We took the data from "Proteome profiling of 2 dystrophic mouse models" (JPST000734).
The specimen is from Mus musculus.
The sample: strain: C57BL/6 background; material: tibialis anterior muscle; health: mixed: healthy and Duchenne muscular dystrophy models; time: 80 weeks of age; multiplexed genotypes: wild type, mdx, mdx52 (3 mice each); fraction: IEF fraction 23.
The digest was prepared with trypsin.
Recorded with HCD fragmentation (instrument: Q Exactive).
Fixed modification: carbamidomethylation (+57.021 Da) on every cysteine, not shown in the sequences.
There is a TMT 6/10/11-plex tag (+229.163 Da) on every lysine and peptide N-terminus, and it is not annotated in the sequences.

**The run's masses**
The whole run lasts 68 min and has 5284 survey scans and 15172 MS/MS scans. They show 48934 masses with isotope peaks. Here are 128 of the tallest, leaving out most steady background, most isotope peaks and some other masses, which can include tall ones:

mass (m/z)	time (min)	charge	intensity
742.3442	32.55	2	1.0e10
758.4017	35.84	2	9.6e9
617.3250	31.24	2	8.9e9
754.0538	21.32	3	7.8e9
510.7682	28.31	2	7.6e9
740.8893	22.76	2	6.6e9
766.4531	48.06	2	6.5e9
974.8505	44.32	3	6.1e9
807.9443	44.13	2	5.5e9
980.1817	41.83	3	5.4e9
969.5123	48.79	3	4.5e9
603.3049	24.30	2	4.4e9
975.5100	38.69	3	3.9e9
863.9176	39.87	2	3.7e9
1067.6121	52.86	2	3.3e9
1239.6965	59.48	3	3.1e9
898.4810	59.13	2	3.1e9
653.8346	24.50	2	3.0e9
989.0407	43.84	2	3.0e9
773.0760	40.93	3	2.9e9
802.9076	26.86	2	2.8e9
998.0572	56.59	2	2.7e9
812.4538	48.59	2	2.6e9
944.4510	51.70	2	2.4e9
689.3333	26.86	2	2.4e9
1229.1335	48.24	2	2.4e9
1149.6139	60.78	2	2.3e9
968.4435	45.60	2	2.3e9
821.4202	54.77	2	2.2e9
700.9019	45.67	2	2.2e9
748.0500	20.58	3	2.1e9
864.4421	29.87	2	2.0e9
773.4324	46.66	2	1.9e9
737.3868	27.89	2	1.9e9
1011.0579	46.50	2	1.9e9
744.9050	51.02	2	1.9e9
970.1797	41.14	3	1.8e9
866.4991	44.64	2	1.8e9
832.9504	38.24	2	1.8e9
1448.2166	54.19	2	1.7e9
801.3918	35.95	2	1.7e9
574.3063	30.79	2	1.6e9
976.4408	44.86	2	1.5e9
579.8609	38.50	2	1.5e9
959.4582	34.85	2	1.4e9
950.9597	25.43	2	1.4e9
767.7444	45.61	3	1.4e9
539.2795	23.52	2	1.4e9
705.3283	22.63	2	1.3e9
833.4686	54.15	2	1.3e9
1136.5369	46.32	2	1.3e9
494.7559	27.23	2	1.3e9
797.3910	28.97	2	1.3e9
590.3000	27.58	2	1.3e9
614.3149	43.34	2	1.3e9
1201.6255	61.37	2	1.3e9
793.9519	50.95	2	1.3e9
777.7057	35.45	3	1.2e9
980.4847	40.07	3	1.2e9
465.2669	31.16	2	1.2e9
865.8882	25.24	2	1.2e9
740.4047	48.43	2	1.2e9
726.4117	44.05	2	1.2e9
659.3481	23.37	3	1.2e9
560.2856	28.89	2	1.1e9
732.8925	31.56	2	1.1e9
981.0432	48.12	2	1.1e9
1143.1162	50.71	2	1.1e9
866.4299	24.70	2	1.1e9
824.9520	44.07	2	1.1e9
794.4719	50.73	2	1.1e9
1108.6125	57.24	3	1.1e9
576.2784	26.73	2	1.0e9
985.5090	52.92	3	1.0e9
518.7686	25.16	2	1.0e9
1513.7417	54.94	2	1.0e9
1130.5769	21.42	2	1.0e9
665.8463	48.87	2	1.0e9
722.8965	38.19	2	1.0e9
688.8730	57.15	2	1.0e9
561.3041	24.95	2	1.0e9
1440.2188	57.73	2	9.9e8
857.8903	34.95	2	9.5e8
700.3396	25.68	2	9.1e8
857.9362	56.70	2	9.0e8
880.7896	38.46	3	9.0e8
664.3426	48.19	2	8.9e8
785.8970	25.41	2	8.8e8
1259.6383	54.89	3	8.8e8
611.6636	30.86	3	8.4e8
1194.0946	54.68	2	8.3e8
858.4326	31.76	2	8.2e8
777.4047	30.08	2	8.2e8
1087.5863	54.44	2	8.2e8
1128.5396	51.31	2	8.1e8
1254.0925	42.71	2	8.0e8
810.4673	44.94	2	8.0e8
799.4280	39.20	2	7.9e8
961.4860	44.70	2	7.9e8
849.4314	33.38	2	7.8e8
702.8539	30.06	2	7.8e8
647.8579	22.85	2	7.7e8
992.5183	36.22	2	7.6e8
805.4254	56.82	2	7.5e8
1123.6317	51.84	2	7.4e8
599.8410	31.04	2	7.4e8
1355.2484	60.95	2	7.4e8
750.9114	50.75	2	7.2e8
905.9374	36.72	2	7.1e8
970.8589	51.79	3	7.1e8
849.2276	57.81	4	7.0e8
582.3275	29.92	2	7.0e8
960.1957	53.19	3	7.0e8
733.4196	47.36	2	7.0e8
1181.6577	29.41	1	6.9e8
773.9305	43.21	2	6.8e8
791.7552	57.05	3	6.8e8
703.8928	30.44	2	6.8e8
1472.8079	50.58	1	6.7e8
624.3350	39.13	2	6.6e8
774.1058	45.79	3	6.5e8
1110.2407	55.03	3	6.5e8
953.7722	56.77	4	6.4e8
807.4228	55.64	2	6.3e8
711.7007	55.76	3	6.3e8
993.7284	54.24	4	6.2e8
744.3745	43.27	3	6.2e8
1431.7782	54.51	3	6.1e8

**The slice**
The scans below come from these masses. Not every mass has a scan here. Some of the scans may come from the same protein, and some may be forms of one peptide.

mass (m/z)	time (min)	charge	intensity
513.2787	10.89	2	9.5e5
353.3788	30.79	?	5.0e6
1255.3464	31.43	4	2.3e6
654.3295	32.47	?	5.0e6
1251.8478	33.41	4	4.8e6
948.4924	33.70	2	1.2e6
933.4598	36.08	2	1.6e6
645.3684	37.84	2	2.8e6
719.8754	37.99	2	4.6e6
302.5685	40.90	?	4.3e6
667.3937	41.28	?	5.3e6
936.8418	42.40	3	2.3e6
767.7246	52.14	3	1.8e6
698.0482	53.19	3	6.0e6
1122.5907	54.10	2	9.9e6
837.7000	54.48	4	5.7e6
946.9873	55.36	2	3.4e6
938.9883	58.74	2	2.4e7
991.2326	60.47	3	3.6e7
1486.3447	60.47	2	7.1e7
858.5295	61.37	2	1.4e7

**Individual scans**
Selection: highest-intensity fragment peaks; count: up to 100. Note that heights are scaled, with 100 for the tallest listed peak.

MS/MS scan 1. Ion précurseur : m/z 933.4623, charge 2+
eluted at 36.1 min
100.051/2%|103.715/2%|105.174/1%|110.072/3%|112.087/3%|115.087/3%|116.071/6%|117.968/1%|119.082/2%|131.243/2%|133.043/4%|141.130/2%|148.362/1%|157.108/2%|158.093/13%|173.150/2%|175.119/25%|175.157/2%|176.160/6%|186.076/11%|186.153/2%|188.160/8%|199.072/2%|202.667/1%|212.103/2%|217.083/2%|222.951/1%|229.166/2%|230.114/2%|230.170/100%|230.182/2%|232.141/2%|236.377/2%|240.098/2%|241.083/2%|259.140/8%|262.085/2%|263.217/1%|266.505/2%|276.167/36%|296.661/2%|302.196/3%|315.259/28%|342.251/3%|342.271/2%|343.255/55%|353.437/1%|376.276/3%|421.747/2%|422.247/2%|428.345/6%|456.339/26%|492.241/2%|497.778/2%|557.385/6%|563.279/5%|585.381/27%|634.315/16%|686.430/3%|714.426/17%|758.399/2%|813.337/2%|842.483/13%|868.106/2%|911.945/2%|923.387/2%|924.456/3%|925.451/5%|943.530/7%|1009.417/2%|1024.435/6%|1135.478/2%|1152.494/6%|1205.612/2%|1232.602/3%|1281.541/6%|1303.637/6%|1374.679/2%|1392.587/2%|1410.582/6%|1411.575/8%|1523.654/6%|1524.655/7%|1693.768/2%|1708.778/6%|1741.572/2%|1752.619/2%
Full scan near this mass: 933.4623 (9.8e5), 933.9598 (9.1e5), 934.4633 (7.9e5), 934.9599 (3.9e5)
Candidates, best first:
#1 LLEEQTCEAASETR (confidence 99%)
Protein: A-kinase anchor protein 8 (Akap8, Q9DBR0)
Ion assignments: 230.170 = tag ion; 343.255 = b1; 276.167 = y2; 315.259 = a1; 585.381 = b3; 456.339 = b2; 175.119 = y1; 714.426 = b4; 634.315 = y6; 842.483 = b5; 158.093 = y1-NH3; 1411.575 = y12 M+1; 259.140 = y2-NH3; 1524.655 = y13 M+1; 943.530 = b6; 1410.582 = y12; 1152.494 = y10; 1024.435 = y9; 428.345 = a2; 1303.637 = b9; 1523.654 = y13; 557.385 = a3; 1281.541 = y11; 563.279 = y5; 133.043 = Imm-C(cam); 1232.602 = b8; 112.087 = Imm-R-NH3; 686.430 = a4; 924.456 = p-H2O^2; 492.241 = y4; 262.085 = int(TC); 1135.478 = y10-NH3; 157.108 = y1-H2O; 923.387 = y8; 1374.679 = b10; 199.072 = int(SE-H2O); 230.114 = int(QT); 212.103 = int(QT-H2O); 217.083 = int(SE)

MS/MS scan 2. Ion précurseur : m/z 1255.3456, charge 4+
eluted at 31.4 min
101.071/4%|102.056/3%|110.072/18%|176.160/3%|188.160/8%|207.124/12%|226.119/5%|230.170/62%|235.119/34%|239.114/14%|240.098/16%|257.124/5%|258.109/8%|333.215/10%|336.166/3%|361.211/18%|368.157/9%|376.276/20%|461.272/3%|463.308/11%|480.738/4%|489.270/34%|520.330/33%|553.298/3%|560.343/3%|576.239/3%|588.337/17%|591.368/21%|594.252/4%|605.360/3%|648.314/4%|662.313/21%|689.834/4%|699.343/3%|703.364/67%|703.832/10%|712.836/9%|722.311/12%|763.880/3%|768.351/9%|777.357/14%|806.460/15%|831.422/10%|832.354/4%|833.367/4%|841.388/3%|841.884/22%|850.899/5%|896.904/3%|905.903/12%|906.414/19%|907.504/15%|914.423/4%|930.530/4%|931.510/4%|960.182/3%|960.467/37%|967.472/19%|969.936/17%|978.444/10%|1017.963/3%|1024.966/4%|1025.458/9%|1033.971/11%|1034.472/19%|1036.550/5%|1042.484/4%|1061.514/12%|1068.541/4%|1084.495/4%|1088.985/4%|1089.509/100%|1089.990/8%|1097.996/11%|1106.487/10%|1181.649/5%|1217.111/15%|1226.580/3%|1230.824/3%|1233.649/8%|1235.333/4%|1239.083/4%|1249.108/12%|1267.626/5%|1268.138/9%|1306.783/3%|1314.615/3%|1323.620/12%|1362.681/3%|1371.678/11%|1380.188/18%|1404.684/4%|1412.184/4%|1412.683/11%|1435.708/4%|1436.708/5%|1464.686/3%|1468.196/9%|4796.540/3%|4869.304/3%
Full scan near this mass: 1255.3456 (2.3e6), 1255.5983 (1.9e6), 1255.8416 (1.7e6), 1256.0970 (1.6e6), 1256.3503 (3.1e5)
Candidates, best first:
#1 MQVDQEEPHTEEQQQQPQTPAENKAESEEM[+15.9949]ETSQAGSK via the M+1 peak (confidence 85%)
#2 MQVDQEEPHTEEQQQQPQTP[+15.9949]AENKAESEEMETSQAGSK via the M+1 peak (confidence 10%)
Protein: Heat shock 70 kDa protein 4 (Hspa4, Q61316)
Ion assignments, taking the likeliest candidate: 1089.509 = b7; 703.364 = b4; 230.170 = tag ion; 960.467 = b6; 235.119 = int(PH); 489.270 = b2; 520.330 = y3; 841.884 = b12^2; 591.368 = y4; 662.313 = b9^2; 376.276 = y1; 1034.472 = b15^2 M+1; 110.072 = Imm-H; 1380.188 = y22-CH4SO^2; 361.211 = b1; 588.337 = b3; 969.936 = b14^2; 240.098 = int(QE-H2O); 1217.111 = y19-CH4SO^2; 806.460 = y6; 907.504 = y7; 777.357 = b11^2; 239.114 = int(HT); 1323.620 = b9; 207.124 = int(PH-CO); 1249.108 = y19^2; 1061.514 = a7; 905.903 = b13^2; 722.311 = int(PHTEEQ); 1097.996 = b16^2; 1412.683 = y22^2 M+1; 1033.971 = b15^2; 463.308 = y2; 703.832 = b10-H2O^2; 831.422 = b5; 333.215 = a1; 712.836 = b10^2; 768.351 = b11-H2O^2; 368.157 = int(HTE); 1025.458 = b15-NH3^2; 258.109 = int(QE); 257.124 = int(QQ); 226.119 = int(QP); 1036.550 = y8; 1412.184 = y22^2; 833.367 = b12-NH3^2; 1088.985 = b16-H2O^2; 101.071 = Imm-Q; 1024.966 = b15-H2O^2; 594.252 = int(PHTEE); 896.904 = b13-H2O^2; 560.343 = a3; 336.166 = int(PHT); 461.272 = a2; 102.056 = Imm-E

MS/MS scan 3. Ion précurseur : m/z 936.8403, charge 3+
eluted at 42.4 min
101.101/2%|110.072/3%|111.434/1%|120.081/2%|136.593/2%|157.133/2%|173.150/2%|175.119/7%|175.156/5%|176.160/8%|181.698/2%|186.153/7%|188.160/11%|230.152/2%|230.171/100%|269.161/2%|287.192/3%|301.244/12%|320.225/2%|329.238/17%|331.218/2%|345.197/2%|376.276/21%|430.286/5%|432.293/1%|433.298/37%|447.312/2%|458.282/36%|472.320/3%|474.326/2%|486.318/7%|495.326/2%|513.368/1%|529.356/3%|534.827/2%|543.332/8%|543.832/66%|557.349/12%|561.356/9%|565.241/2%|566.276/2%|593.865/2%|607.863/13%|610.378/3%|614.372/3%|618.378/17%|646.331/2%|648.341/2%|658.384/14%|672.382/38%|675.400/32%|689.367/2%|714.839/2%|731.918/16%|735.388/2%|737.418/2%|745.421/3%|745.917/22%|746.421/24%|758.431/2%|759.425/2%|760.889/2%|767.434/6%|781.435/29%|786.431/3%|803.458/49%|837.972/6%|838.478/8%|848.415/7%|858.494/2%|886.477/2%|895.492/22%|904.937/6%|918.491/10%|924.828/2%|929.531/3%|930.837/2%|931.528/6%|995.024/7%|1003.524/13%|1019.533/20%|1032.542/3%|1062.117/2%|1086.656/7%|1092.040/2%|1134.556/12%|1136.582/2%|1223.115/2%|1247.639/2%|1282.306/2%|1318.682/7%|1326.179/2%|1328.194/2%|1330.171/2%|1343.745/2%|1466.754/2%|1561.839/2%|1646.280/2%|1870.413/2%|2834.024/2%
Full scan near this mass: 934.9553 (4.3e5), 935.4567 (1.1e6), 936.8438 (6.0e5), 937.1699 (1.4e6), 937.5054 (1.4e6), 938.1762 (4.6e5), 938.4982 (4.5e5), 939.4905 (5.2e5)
Candidates, best first:
#1 VEVGKDQEFAIDTN[+0.9840]GAGGQGK (confidence 99%)
Protein: Filamin-B (Flnb, Q80X90)
Ion assignments: 230.171 = tag ion; 543.832 = b6^2; 803.458 = y7; 672.382 = b8^2; 433.298 = y2; 458.282 = b2; 675.400 = y5; 781.435 = b10^2; 746.421 = b9^2 M+1; 745.917 = b9^2; 895.492 = b12^2; 376.276 = y1; 1019.533 = y9; 329.238 = b1; 618.378 = y4; 1003.524 = b14^2; 607.863 = b7^2; 1134.556 = y10; 557.349 = b3; 301.244 = a1; 918.491 = y8; 561.356 = y3; 838.478 = b11^2 M+1; 486.318 = b5^2; 995.024 = b14-NH3^2; 1318.682 = y12; 1086.656 = b6; 837.972 = b11^2; 430.286 = a2; 614.372 = b4; 529.356 = a3; 786.431 = y7-NH3; 120.081 = Imm-F; 1247.639 = y11; 930.837 = p-H2O^3; 534.827 = b6-H2O^2

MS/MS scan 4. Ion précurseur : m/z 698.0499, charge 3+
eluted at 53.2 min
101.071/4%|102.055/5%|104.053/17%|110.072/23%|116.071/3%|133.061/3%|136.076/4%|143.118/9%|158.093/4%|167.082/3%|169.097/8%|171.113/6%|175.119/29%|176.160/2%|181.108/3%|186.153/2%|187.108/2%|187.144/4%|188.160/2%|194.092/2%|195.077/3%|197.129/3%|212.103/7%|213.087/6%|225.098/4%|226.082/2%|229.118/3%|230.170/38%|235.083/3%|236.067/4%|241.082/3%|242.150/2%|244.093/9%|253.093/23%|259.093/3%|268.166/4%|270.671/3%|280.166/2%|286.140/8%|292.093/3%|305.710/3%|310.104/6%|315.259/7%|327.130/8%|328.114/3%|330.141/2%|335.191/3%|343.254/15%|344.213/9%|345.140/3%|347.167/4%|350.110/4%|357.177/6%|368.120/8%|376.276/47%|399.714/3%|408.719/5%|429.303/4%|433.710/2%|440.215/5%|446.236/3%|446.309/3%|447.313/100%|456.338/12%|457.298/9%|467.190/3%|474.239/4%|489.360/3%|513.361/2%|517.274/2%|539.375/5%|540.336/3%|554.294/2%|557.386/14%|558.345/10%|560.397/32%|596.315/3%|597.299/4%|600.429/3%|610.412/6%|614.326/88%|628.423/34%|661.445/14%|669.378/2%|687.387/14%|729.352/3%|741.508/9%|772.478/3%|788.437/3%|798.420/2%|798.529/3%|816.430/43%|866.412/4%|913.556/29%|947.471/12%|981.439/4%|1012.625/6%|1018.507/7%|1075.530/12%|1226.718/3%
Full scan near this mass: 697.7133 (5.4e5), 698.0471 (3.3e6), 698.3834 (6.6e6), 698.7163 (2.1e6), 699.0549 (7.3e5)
Candidates, best first:
#1 LITAIGDVVN[+0.9840]HDPAVGDR (confidence 99%)
Protein: Glycogen phosphorylase, muscle form (Pygm, Q9WUB3)
Ion assignments: 614.326 = y6; 230.170 = tag ion; 628.423 = b4; 175.119 = y1; 913.556 = b7; 110.072 = Imm-H; 343.254 = b1; 557.386 = b3; 456.338 = b2; 741.508 = b5; 286.140 = int(IGD); 368.120 = int(N[+0.9840]HD); 315.259 = a1; 610.412 = b4-H2O; 357.177 = int(AIGD); 1012.625 = b8; 539.375 = b3-H2O; 440.215 = int(PAVGD); 866.412 = y8; 981.439 = y9; 347.167 = y3; 158.093 = y1-NH3; 268.166 = int(PAV); 597.299 = y6-NH3; 729.352 = y7; 596.315 = y6-H2O; 446.236 = y4; 600.429 = a4; 788.437 = b13^2; 1226.718 = b10; 798.529 = b6; 467.190 = int(VN[+0.9840]HD); 330.141 = y3-NH3; 242.150 = int(AIG); 517.274 = y5; 433.710 = y8^2

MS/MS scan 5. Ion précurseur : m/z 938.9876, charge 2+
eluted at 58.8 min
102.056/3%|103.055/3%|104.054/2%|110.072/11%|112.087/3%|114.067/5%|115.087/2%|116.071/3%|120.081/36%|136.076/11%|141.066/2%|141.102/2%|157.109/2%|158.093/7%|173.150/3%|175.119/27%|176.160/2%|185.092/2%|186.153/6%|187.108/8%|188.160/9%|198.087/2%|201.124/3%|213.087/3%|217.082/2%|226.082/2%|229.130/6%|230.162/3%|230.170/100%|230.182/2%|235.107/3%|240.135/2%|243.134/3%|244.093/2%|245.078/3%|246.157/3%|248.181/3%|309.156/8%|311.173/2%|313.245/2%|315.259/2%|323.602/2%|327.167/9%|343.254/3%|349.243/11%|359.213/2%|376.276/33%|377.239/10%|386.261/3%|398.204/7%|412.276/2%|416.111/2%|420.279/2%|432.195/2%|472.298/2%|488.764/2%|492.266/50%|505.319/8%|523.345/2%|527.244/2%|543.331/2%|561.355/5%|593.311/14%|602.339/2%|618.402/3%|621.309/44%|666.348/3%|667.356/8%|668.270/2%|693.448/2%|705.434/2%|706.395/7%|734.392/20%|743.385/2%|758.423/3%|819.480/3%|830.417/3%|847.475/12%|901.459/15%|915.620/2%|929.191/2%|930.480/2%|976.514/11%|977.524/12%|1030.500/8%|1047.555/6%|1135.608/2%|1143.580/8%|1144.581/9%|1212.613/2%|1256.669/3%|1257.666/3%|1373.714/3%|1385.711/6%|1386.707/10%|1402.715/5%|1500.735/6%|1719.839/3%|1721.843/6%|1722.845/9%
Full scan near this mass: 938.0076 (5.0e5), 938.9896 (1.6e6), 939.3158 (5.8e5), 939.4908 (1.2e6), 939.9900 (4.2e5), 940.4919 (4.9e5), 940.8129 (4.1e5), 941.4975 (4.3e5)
Candidates, best first:
#1 FDEILEASD[-18.0106]GIMVAR (confidence 80%)
#2 anything else (confidence 20%)
Protein: Pyruvate kinase PKM (Pkm, P52480), if the peptide is right
Ion assignments: 230.170 = tag ion; 492.266 = b2; 621.309 = b3; 120.081 = Imm-F; 175.119 = y1; 734.392 = b4; 901.459 = y9; 593.311 = a3; 977.524 = b6 M+1; 847.475 = b5; 349.243 = a1; 976.514 = b6; 1386.707 = y13 M+1; 377.239 = b1; 1144.581 = y11 M+1; 1143.580 = y11; 1030.500 = y10; 706.395 = a4; 158.093 = y1-NH3; 1385.711 = y13; 1500.735 = y14; 1047.555 = b7; 229.130 = y2-NH3; 1257.666 = y12 M+1; 1256.669 = y12; 112.087 = Imm-R-NH3; 102.056 = Imm-E; 819.480 = a5; 830.417 = y8; 246.157 = y2; 245.078 = int(DE); 243.134 = int(EI); 743.385 = y7; 930.480 = p-NH3^2; 217.082 = int(DE-CO); 157.109 = y1-H2O; 104.054 = Imm-M

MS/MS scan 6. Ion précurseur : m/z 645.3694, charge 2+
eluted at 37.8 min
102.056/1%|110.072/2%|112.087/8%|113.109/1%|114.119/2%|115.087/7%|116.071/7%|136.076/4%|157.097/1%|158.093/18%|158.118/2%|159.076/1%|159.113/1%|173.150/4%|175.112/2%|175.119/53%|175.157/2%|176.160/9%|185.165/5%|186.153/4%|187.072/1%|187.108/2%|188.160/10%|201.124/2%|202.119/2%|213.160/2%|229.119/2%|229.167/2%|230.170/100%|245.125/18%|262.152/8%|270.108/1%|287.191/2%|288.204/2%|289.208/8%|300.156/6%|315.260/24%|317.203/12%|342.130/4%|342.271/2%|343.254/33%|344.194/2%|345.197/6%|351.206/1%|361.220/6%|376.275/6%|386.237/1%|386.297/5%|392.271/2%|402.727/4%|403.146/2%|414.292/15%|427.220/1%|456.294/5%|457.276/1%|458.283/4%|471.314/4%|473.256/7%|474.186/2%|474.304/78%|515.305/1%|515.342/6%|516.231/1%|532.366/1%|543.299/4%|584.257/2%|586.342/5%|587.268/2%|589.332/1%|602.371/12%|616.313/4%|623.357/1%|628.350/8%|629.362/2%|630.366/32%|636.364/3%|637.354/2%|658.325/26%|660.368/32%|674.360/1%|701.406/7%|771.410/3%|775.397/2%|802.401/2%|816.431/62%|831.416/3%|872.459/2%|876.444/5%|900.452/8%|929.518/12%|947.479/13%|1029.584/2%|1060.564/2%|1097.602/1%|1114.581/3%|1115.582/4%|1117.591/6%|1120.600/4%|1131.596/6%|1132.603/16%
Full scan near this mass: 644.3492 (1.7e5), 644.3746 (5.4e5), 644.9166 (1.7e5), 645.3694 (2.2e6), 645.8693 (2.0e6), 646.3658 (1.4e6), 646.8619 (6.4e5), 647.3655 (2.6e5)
Candidates, best first:
#1 LATDADIVSR (confidence 99%)
Protein: Adenylosuccinate synthetase isozyme 1 (Adss1, P28650)
Ion assignments: 230.170 = tag ion; 474.304 = y4; 816.431 = b6; 175.119 = y1; 343.254 = b1; 630.366 = b4; 660.368 = y6; 315.260 = a1; 245.125 = y2-NH3; 158.093 = y1-NH3; 414.292 = b2; 947.479 = y9; 602.371 = a4; 929.518 = b7; 112.087 = Imm-R-NH3; 262.152 = y2; 701.406 = b5; 300.156 = int(ADI); 361.220 = y3; 515.342 = b3; 456.294 = y4-H2O; 386.297 = a2; 185.165 = int(IV-CO); 876.444 = y8; 636.364 = p-H2O^2; 775.397 = y7; 201.124 = int(DI-CO); 403.146 = int(TDAD); 187.108 = int(VS); 213.160 = int(IV); 229.119 = int(DI); 344.194 = y3-NH3; 589.332 = y5; 159.113 = int(VS-CO); 457.276 = y4-NH3; 1097.602 = b9-H2O; 159.076 = int(DA-CO); 187.072 = int(DA)

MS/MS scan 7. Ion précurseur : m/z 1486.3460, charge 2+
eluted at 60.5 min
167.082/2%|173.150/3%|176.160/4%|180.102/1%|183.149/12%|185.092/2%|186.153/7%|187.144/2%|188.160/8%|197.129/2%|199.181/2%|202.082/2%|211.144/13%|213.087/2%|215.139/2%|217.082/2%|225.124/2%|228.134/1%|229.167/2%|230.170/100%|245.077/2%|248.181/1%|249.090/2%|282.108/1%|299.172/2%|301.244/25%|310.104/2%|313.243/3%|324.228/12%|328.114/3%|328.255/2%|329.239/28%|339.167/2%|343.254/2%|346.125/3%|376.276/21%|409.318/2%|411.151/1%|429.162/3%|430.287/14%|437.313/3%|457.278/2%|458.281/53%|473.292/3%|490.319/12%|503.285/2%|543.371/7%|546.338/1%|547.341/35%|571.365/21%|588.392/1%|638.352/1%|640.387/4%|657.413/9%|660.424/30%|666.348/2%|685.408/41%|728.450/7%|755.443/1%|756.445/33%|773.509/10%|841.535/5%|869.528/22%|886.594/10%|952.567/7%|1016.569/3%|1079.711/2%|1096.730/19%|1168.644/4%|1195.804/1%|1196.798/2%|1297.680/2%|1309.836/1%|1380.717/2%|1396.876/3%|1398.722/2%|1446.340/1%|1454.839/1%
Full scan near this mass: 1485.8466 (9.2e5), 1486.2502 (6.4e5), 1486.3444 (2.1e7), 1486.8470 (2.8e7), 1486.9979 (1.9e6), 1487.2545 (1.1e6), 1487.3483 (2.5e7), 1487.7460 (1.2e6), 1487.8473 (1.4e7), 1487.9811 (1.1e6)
Candidates, best first:
#1 VELNALM[+15.9949]TDETISNVPILILGNK (confidence 99%)
Protein: Small COPII coat GTPase SAR1A (Sar1a, P36536)
Ion assignments: 230.170 = tag ion; 458.281 = b2; 685.408 = b4; 547.341 = y3; 756.445 = b5; 660.424 = y4; 329.239 = b1; 301.244 = a1; 869.528 = b6; 376.276 = y1; 571.365 = b3; 1096.730 = y8; 430.287 = a2; 211.144 = int(PI); 324.228 = int(PIL); 490.319 = y2; 183.149 = int(PI-CO); 773.509 = y5; 886.594 = y6; 657.413 = a4; 728.450 = a5; 952.567 = b7-CH4SO; 543.371 = a3; 841.535 = a6; 1168.644 = b9-CH4SO; 1016.569 = b7; 437.313 = int(PILI); 473.292 = y2-NH3; 328.114 = int(TDE-H2O); 1396.876 = y11; 346.125 = int(TDE); 202.082 = int(SN); 197.129 = int(VP); 1079.711 = y8-NH3; 249.090 = int(M[+15.9949]T); 245.077 = int(DE); 1297.680 = b10-CH4SO; 217.082 = int(TD); 299.172 = int(LNA); 215.139 = int(TI); 187.144 = int(TI-CO); 1196.798 = y9 M+1; 228.134 = int(LN); 1195.804 = y9; 1309.836 = y10

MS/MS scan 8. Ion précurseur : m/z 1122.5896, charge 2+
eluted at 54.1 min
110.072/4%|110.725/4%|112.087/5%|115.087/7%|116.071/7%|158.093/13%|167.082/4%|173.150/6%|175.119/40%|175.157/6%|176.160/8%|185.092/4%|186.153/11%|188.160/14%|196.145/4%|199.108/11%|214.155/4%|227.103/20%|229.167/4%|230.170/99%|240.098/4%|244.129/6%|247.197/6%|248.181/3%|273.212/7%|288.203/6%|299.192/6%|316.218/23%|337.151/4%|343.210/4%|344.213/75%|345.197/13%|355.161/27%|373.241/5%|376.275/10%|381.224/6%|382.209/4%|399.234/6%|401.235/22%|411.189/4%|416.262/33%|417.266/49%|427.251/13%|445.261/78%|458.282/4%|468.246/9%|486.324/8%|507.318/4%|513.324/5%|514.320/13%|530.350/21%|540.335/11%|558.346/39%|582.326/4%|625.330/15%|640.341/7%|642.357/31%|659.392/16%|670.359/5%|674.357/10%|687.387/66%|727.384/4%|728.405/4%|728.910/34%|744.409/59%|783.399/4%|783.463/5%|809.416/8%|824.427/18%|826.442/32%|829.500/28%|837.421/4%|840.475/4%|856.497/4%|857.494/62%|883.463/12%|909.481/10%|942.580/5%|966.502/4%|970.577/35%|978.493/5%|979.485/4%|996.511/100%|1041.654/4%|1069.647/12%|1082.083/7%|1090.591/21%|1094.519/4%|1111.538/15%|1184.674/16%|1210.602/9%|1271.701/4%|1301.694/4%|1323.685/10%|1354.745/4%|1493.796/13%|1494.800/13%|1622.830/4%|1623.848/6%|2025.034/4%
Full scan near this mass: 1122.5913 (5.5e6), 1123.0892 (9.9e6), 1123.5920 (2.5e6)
Candidates, best first:
#1 NTLEGLLVDSM[+15.9949]PSPEQLR (confidence 99%)
Protein: 1-phosphatidylinositol 4,5-bisphosphate phosphodiesterase delta-4 (Plcd4, Q8K3R3)
Ion assignments: 996.511 = y9-CH4SO; 230.170 = tag ion; 445.261 = b2; 344.213 = b1; 687.387 = b4; 857.494 = b6; 744.409 = b5; 417.266 = a2; 175.119 = y1; 558.346 = b3; 970.577 = b7; 416.262 = y3; 826.442 = y7; 642.357 = y5; 829.500 = a6; 355.161 = int(PEQ); 316.218 = a1; 530.350 = a3; 1090.591 = p-CH4SO^2; 227.103 = int(PE); 1184.674 = b9; 659.392 = a4; 625.330 = y5-NH3; 1111.538 = y10-CH4SO; 1494.800 = y14-CH4SO M+1; 427.251 = b2-H2O; 1493.796 = y14-CH4SO; 158.093 = y1-NH3; 1069.647 = b8; 540.335 = b3-H2O; 199.108 = int(PE-CO); 909.481 = y8-CH4SO; 1323.685 = y12-CH4SO; 1210.602 = y11-CH4SO; 468.246 = int(PEQL); 809.416 = y7-NH3; 288.203 = y2; 399.234 = y3-NH3; 942.580 = a7; 112.087 = Imm-R-NH3; 670.359 = b4-NH3; 1041.654 = a8; 840.475 = b6-NH3; 1622.830 = y15-CH4SO; 185.092 = int(PS); 1271.701 = b10; 337.151 = int(PEQ-H2O); 411.189 = int(PSPE); 1354.745 = b11-CH4SO; 727.384 = b5-NH3; 167.082 = int(PS-H2O)

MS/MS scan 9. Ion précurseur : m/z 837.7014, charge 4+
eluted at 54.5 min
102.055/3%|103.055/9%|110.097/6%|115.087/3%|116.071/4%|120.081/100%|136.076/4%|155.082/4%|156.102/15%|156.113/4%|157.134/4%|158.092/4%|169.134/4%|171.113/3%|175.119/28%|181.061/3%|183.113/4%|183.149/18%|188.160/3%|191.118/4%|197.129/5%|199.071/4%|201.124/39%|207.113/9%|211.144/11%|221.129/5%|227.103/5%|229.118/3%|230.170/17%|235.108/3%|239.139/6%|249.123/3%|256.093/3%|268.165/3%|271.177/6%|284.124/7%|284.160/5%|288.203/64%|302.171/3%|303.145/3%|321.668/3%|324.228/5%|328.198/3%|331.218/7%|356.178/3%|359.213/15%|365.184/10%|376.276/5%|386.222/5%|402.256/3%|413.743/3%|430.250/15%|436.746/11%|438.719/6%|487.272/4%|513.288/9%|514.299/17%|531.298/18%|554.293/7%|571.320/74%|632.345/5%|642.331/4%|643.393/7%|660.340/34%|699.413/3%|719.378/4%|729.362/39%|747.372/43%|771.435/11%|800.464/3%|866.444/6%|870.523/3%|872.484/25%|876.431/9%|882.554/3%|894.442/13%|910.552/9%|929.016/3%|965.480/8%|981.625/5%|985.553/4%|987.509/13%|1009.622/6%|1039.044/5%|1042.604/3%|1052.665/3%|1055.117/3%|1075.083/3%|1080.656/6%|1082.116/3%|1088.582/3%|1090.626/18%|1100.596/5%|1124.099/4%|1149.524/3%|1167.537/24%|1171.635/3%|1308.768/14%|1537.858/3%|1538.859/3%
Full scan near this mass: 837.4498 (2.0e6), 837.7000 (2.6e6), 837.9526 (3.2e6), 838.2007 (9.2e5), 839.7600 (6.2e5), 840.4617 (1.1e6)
Candidates, best first:
#1 EATESFASDPILYRPVAVALDTKGPEI (confidence 90%)
Protein: Pyruvate kinase PKM (Pkm, P52480)
Ion assignments: 120.081 = Imm-F; 747.372 = b5; 729.362 = b5-H2O; 660.340 = b4; 1167.537 = b9; 531.298 = b3; 230.170 = tag ion; 430.250 = b2; 359.213 = b1; 894.442 = b6; 513.288 = b3-H2O; 876.431 = b6-H2O; 965.480 = b7; 331.218 = a1; 643.393 = int(PILYR); 284.124 = int(GPE); 866.444 = a6; 632.345 = a4; 324.228 = int(PIL); 1039.044 = b17^2; 719.378 = a5; 1124.099 = b19^2; 642.331 = b4-H2O; 136.076 = Imm-Y; 268.165 = int(PVA); 402.256 = a2; 102.055 = Imm-E; 1088.582 = b18^2; 1149.524 = b9-H2O; 1171.635 = b20-H2O^2

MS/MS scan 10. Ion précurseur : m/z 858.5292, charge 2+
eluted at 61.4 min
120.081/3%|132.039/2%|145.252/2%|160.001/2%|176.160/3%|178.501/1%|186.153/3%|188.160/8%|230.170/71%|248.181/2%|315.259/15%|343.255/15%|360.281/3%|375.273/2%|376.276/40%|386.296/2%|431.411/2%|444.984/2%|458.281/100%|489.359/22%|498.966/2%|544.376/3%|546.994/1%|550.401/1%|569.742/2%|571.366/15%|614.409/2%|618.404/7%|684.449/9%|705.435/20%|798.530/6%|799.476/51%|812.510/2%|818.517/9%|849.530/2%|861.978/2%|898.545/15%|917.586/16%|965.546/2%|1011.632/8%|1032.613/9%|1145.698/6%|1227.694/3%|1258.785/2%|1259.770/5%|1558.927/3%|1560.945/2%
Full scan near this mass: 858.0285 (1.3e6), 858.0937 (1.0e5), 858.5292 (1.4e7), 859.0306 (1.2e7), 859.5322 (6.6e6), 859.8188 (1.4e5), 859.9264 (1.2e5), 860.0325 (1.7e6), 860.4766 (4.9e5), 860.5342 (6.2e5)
Candidates, best first:
#1 LDILDVLSEIK (confidence 99%)
Protein: Adenylosuccinate synthetase isozyme 1 (Adss1, P28650)
Ion assignments: 458.281 = b2; 230.170 = tag ion; 799.476 = b5; 376.276 = y1; 489.359 = y2; 705.435 = y4; 917.586 = y6; 571.366 = b3; 343.255 = b1; 898.545 = b6; 315.259 = a1; 684.449 = b4; 818.517 = y5; 1032.613 = y7; 1011.632 = b7; 618.404 = y3; 1145.698 = y8; 1227.694 = b9; 1258.785 = y9; 849.530 = p-H2O^2

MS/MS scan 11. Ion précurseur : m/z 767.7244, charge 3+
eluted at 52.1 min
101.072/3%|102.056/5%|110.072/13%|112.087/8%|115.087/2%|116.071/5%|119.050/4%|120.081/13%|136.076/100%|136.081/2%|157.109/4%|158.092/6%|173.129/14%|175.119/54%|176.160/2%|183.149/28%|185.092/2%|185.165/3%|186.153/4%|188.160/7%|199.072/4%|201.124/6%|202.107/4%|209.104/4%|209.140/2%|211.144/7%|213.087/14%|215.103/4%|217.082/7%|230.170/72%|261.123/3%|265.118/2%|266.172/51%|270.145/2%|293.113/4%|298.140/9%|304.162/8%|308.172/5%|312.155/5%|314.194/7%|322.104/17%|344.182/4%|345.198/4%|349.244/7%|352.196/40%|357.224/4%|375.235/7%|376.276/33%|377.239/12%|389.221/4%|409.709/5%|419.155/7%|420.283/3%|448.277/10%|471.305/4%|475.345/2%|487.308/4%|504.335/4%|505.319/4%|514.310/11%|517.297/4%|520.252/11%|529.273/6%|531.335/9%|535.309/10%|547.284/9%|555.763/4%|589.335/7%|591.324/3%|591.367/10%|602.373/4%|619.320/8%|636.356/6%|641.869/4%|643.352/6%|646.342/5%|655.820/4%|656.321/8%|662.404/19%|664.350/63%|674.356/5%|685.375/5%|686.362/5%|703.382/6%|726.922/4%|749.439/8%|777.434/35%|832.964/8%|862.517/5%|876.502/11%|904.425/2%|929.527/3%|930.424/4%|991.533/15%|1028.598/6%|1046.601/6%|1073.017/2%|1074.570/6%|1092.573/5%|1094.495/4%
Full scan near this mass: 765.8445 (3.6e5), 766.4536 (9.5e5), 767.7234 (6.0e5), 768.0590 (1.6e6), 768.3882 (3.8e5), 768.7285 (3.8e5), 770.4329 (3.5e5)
Candidates, best first:
#1 FASEIVDTVYEDGDSIRVG (confidence 90%)
Protein: Collagen alpha-3(VI) chain (Col6a3, E9PWQ3)
Ion assignments: 136.076 = Imm-Y; 230.170 = tag ion; 664.350 = b4; 352.196 = y7^2; 777.434 = b5; 991.533 = b7; 120.081 = Imm-F; 377.239 = b1; 876.502 = b6; 535.309 = b3; 448.277 = b2; 531.335 = y5; 749.439 = a5; 112.087 = Imm-R-NH3; 349.244 = a1; 1074.570 = b8-H2O; 703.382 = y7; 636.356 = a4; 646.342 = y6; 102.056 = Imm-E; 685.375 = y7-H2O; 1092.573 = b8; 409.709 = y8^2; 930.424 = y9-NH3; 655.820 = y12^2; 357.224 = int(SIR); 517.297 = b3-H2O; 555.763 = y10^2; 420.283 = a2

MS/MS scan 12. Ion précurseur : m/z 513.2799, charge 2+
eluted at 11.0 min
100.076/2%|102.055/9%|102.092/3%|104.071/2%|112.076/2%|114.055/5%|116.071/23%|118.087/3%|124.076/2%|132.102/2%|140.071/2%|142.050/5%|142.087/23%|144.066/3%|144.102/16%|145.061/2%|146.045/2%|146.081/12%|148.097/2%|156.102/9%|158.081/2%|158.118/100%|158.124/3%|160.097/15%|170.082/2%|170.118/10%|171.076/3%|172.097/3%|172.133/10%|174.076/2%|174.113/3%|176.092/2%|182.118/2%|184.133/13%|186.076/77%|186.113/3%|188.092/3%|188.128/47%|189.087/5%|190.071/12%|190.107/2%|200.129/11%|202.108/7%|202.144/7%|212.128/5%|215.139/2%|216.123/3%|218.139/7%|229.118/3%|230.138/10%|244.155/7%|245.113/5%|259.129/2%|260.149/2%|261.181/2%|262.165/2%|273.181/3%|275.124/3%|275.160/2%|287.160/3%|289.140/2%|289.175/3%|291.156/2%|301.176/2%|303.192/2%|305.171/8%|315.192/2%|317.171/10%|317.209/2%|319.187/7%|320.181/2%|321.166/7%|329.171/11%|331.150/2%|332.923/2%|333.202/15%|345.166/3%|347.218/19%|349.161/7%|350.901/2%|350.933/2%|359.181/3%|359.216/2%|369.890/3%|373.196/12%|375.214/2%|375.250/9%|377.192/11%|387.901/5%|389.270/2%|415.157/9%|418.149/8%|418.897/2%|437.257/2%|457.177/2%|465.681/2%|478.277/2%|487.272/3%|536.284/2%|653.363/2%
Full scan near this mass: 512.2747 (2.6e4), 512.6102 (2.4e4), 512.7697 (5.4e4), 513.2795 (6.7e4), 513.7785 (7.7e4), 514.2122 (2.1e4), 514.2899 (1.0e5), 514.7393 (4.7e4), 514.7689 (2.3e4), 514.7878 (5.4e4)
Candidates, best first: unidentified

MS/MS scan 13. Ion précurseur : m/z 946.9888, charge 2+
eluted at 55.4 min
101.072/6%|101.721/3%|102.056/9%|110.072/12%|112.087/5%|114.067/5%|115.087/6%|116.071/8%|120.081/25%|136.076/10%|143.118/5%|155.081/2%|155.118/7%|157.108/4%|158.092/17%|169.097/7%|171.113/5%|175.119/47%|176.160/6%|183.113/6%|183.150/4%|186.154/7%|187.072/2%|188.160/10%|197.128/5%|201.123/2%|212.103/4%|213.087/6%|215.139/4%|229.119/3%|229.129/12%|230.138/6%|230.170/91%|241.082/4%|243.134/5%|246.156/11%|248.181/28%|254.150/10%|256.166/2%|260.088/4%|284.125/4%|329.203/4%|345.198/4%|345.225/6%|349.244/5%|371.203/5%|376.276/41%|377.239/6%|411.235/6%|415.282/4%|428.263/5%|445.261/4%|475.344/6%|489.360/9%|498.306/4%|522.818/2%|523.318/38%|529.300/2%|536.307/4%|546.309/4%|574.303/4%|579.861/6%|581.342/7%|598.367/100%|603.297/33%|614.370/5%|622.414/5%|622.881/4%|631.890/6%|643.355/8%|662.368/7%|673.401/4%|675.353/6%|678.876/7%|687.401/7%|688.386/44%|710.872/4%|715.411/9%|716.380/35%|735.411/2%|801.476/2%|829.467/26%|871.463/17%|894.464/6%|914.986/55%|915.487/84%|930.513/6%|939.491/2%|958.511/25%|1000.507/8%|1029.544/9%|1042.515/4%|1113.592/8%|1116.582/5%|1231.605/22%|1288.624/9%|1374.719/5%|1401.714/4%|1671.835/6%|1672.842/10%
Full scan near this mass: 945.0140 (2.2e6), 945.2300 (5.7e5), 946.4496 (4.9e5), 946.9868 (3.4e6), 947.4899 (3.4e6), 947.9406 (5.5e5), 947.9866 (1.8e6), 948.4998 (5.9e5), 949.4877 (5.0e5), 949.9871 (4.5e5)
Candidates, best first:
#1 FD[-18.0106]EILEASDGIM[+15.9949]VAR (confidence 85%)
#2 FDE[-18.0106]ILEASDGIM[+15.9949]VAR (confidence 5%)
Protein: Pyruvate kinase PKM (Pkm, P52480)
Ion assignments, taking the likeliest candidate: 598.367 = y6-CH4SO; 230.170 = tag ion; 915.487 = p-CH4SO^2 M+1; 914.986 = p-CH4SO^2; 175.119 = y1; 688.386 = a4; 716.380 = b4; 603.297 = b3; 829.467 = b5; 958.511 = b6; 120.081 = Imm-F; 1231.605 = b9; 871.463 = y9-CH4SO; 158.092 = y1-NH3; 229.129 = y2-NH3; 246.156 = y2; 1288.624 = b10; 1029.544 = b7; 102.056 = Imm-E; 1000.507 = y10-CH4SO; 1113.592 = y11-CH4SO; 662.368 = y6; 377.239 = b1; 345.225 = y3; 930.513 = a6; 1116.582 = b8; 349.244 = a1; 112.087 = Imm-R-NH3; 428.263 = y4-CH4SO; 260.088 = int(SDG); 157.108 = y1-H2O; 1401.714 = b11; 801.476 = a5

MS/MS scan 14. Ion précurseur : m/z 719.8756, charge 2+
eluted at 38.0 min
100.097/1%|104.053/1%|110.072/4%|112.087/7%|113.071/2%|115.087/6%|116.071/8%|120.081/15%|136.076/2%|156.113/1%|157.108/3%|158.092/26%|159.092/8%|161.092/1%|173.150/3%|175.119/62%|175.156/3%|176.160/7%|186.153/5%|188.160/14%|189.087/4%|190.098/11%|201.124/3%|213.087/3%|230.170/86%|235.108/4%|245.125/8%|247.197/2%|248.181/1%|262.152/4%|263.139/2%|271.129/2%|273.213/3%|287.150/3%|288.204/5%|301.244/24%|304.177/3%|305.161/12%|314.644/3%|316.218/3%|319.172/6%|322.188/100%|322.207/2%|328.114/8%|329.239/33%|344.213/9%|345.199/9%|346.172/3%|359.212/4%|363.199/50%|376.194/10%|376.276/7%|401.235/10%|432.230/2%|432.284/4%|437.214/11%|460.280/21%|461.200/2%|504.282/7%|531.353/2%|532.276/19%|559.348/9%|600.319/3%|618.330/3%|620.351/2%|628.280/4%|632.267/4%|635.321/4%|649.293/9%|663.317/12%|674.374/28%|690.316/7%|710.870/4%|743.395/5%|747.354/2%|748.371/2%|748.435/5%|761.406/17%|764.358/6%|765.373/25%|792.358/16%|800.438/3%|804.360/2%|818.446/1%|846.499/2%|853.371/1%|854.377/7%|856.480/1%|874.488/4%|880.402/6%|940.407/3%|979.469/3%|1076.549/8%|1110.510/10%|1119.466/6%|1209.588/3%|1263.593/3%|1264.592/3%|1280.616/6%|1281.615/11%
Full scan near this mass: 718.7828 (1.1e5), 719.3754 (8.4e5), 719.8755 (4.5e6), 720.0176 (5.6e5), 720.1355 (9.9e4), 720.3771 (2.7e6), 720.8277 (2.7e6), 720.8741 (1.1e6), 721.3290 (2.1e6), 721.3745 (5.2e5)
Candidates, best first:
#1 VMVDSISDTSR (confidence 99%)
Protein: Sickle tail protein (Skt, A2AQ25)
Ion assignments: 230.170 = tag ion; 175.119 = y1; 363.199 = y3; 329.239 = b1; 674.374 = b4; 158.092 = y1-NH3; 765.373 = y7; 301.244 = a1; 460.280 = b2; 761.406 = b5; 1110.510 = y10; 559.348 = b3; 245.125 = y2-NH3; 1076.549 = b8; 112.087 = Imm-R-NH3; 880.402 = y8; 743.395 = b5-H2O; 262.152 = y2; 432.284 = a2; 710.870 = p-H2O^2; 874.488 = b6; 157.108 = y1-H2O; 979.469 = y9; 346.172 = y3-NH3; 846.499 = a6; 531.353 = a3; 461.200 = y4-NH3; 856.480 = b6-H2O; 104.053 = Imm-M
Probably mixed in: NGMMEPDDFR, charge 2, m/z 720.83; its peaks: 322.188 = y2; 401.235 = b2; 437.214 = y3; 532.276 = b3; 649.293 = y5; 663.317 = b4; 792.358 = b5; 1119.466 = b8

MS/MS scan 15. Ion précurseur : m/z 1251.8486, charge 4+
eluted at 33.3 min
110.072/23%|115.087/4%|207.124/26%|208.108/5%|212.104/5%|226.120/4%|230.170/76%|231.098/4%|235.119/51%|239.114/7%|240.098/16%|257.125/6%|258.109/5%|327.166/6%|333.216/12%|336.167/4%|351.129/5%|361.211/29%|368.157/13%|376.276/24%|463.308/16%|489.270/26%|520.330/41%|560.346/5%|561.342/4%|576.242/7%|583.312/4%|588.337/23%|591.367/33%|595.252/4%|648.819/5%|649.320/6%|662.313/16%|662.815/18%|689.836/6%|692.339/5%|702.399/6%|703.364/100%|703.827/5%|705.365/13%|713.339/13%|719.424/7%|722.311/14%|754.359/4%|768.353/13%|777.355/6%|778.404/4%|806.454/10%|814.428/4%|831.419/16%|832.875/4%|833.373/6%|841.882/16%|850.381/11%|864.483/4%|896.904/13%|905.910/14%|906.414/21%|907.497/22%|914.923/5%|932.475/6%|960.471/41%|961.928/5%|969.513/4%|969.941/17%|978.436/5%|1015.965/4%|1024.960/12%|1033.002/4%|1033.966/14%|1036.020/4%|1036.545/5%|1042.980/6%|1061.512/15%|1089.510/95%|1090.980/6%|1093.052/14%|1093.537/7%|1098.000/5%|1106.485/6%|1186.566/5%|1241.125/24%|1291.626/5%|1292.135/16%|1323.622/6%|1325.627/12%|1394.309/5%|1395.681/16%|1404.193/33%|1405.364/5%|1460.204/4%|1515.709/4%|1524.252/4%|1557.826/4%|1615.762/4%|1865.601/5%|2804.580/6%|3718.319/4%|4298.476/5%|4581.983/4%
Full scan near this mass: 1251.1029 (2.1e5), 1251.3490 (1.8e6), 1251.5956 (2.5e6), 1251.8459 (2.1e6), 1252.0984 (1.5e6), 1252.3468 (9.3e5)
Candidates, best first:
#1 MQVDQEEPHTEEQQQQPQTPAENKAESEEMETSQAGSK via the M+3 peak (confidence 99%)
Protein: Heat shock 70 kDa protein 4 (Hspa4, Q61316)
Ion assignments: 703.364 = b4; 1089.510 = b7; 230.170 = tag ion; 235.119 = int(PH); 960.471 = b6; 520.330 = y3; 1404.193 = y22^2; 591.367 = y4; 361.211 = b1; 207.124 = int(PH-CO); 489.270 = b2; 376.276 = y1; 588.337 = b3; 110.072 = Imm-H; 907.497 = y7; 906.414 = b13^2 M+1; 662.815 = b9^2 M+1; 969.941 = b14^2; 831.419 = b5; 841.882 = b12^2; 240.098 = int(QE-H2O); 1292.135 = y20^2 M+1; 1395.681 = y22-NH3^2; 662.313 = b9^2; 463.308 = y2; 1061.512 = a7; 1033.966 = b15^2; 905.910 = b13^2; 722.311 = int(PHTEEQ); 896.904 = b13-H2O^2; 368.157 = int(HTE); 713.339 = y11^2; 768.353 = b11-H2O^2; 1024.960 = b15-H2O^2; 333.216 = a1; 806.454 = y6; 719.424 = y5; 239.114 = int(HT); 1323.622 = b9; 257.125 = int(QQ); 777.355 = b11^2; 649.320 = y10^2 M+1; 327.166 = int(PQT); 833.373 = b12-NH3^2; 702.399 = y5-NH3; 932.475 = a6; 703.827 = b10-H2O^2; 258.109 = int(QE); 1291.626 = y20^2; 648.819 = y10^2; 1036.545 = y8; 560.346 = a3; 1186.566 = b8; 1098.000 = b16^2; 231.098 = int(TE); 832.875 = b12-H2O^2; 336.167 = int(PHT); 226.120 = int(QP)

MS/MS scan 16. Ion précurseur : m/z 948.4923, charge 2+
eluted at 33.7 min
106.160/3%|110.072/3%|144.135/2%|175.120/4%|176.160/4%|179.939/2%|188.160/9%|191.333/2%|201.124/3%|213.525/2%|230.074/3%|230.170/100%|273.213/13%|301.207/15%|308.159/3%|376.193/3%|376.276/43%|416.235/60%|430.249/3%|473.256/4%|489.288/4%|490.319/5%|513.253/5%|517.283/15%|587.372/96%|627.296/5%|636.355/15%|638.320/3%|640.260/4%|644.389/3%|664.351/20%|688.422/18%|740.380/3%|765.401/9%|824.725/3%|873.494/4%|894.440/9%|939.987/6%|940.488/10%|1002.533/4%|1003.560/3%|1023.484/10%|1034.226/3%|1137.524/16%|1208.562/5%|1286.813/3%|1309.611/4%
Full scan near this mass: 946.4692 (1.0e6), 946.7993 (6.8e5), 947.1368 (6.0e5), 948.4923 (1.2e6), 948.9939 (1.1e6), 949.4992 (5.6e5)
Candidates, best first:
#1 ADTFTEENATPNK (confidence 99%)
Protein: Sickle tail protein (Skt, A2AQ25)
Ion assignments: 230.170 = tag ion; 587.372 = y3; 416.235 = b2; 376.276 = y1; 664.351 = b4; 688.422 = y4; 1137.524 = b8; 301.207 = b1; 636.355 = a4; 517.283 = b3; 273.213 = a1; 940.488 = p-NH3^2 M+1; 1023.484 = b7; 894.440 = b6; 765.401 = b5; 939.987 = p-NH3^2; 1208.562 = b9; 490.319 = y2; 489.288 = a3; 1309.611 = b10; 873.494 = y6; 1002.533 = y7

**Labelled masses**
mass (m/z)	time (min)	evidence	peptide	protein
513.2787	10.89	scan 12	not assigned	-
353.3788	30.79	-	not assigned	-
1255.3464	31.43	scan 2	MQVDQEEPHTEEQQQQPQTPAENKAESEEM[+15.9949]ETSQAGSK via the M+1 peak (site uncertain)	Hspa4
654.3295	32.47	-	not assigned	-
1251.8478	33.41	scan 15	MQVDQEEPHTEEQQQQPQTPAENKAESEEMETSQAGSK via the M+3 peak	Hspa4
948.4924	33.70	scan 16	ADTFTEENATPNK	Skt
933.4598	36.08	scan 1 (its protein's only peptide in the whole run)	LLEEQTCEAASETR	Akap8 (rests on one peptide)
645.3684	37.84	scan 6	LATDADIVSR	Adss1
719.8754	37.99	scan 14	VMVDSISDTSR	Skt
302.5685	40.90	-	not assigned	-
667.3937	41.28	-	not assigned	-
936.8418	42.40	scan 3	VEVGKDQEFAIDTN[+0.9840]GAGGQGK	Flnb
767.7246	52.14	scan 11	FASEIVDTVYEDGDSIRVG	Col6a3
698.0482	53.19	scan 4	LITAIGDVVN[+0.9840]HDPAVGDR	Pygm
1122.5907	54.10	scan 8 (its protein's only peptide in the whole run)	NTLEGLLVDSM[+15.9949]PSPEQLR	Plcd4 (rests on one peptide)
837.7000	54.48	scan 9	EATESFASDPILYRPVAVALDTKGPEI	Pkm
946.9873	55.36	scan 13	FD[-18.0106]EILEASDGIM[+15.9949]VAR (site uncertain)	Pkm
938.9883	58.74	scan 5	FDEILEASD[-18.0106]GIMVAR (uncertain)	Pkm, if the peptide is right
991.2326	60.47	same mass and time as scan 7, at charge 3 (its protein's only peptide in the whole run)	VELNALM[+15.9949]TDETISNVPILILGNK	Sar1a (rests on one peptide)
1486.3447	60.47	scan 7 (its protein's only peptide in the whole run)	VELNALM[+15.9949]TDETISNVPILILGNK	Sar1a (rests on one peptide)
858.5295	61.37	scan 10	LDILDVLSEIK	Adss1

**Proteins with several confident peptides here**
- Scans 6 and 10: 2 peptides of Adenylosuccinate synthetase isozyme 1 (Adss1, P28650). These scans cover residues 53-62 and 364-374 of its 457 residues.
- Scans 9 and 13: 2 peptides of Pyruvate kinase PKM (Pkm, P52480). These scans cover residues 93-119 and 280-294 of its 531 residues. Scan 5 may belong here too.
- Scans 14 and 16: 2 peptides of Sickle tail protein (Skt, A2AQ25). These scans cover residues 1223-1233 and 1239-1251 of its 1946 residues.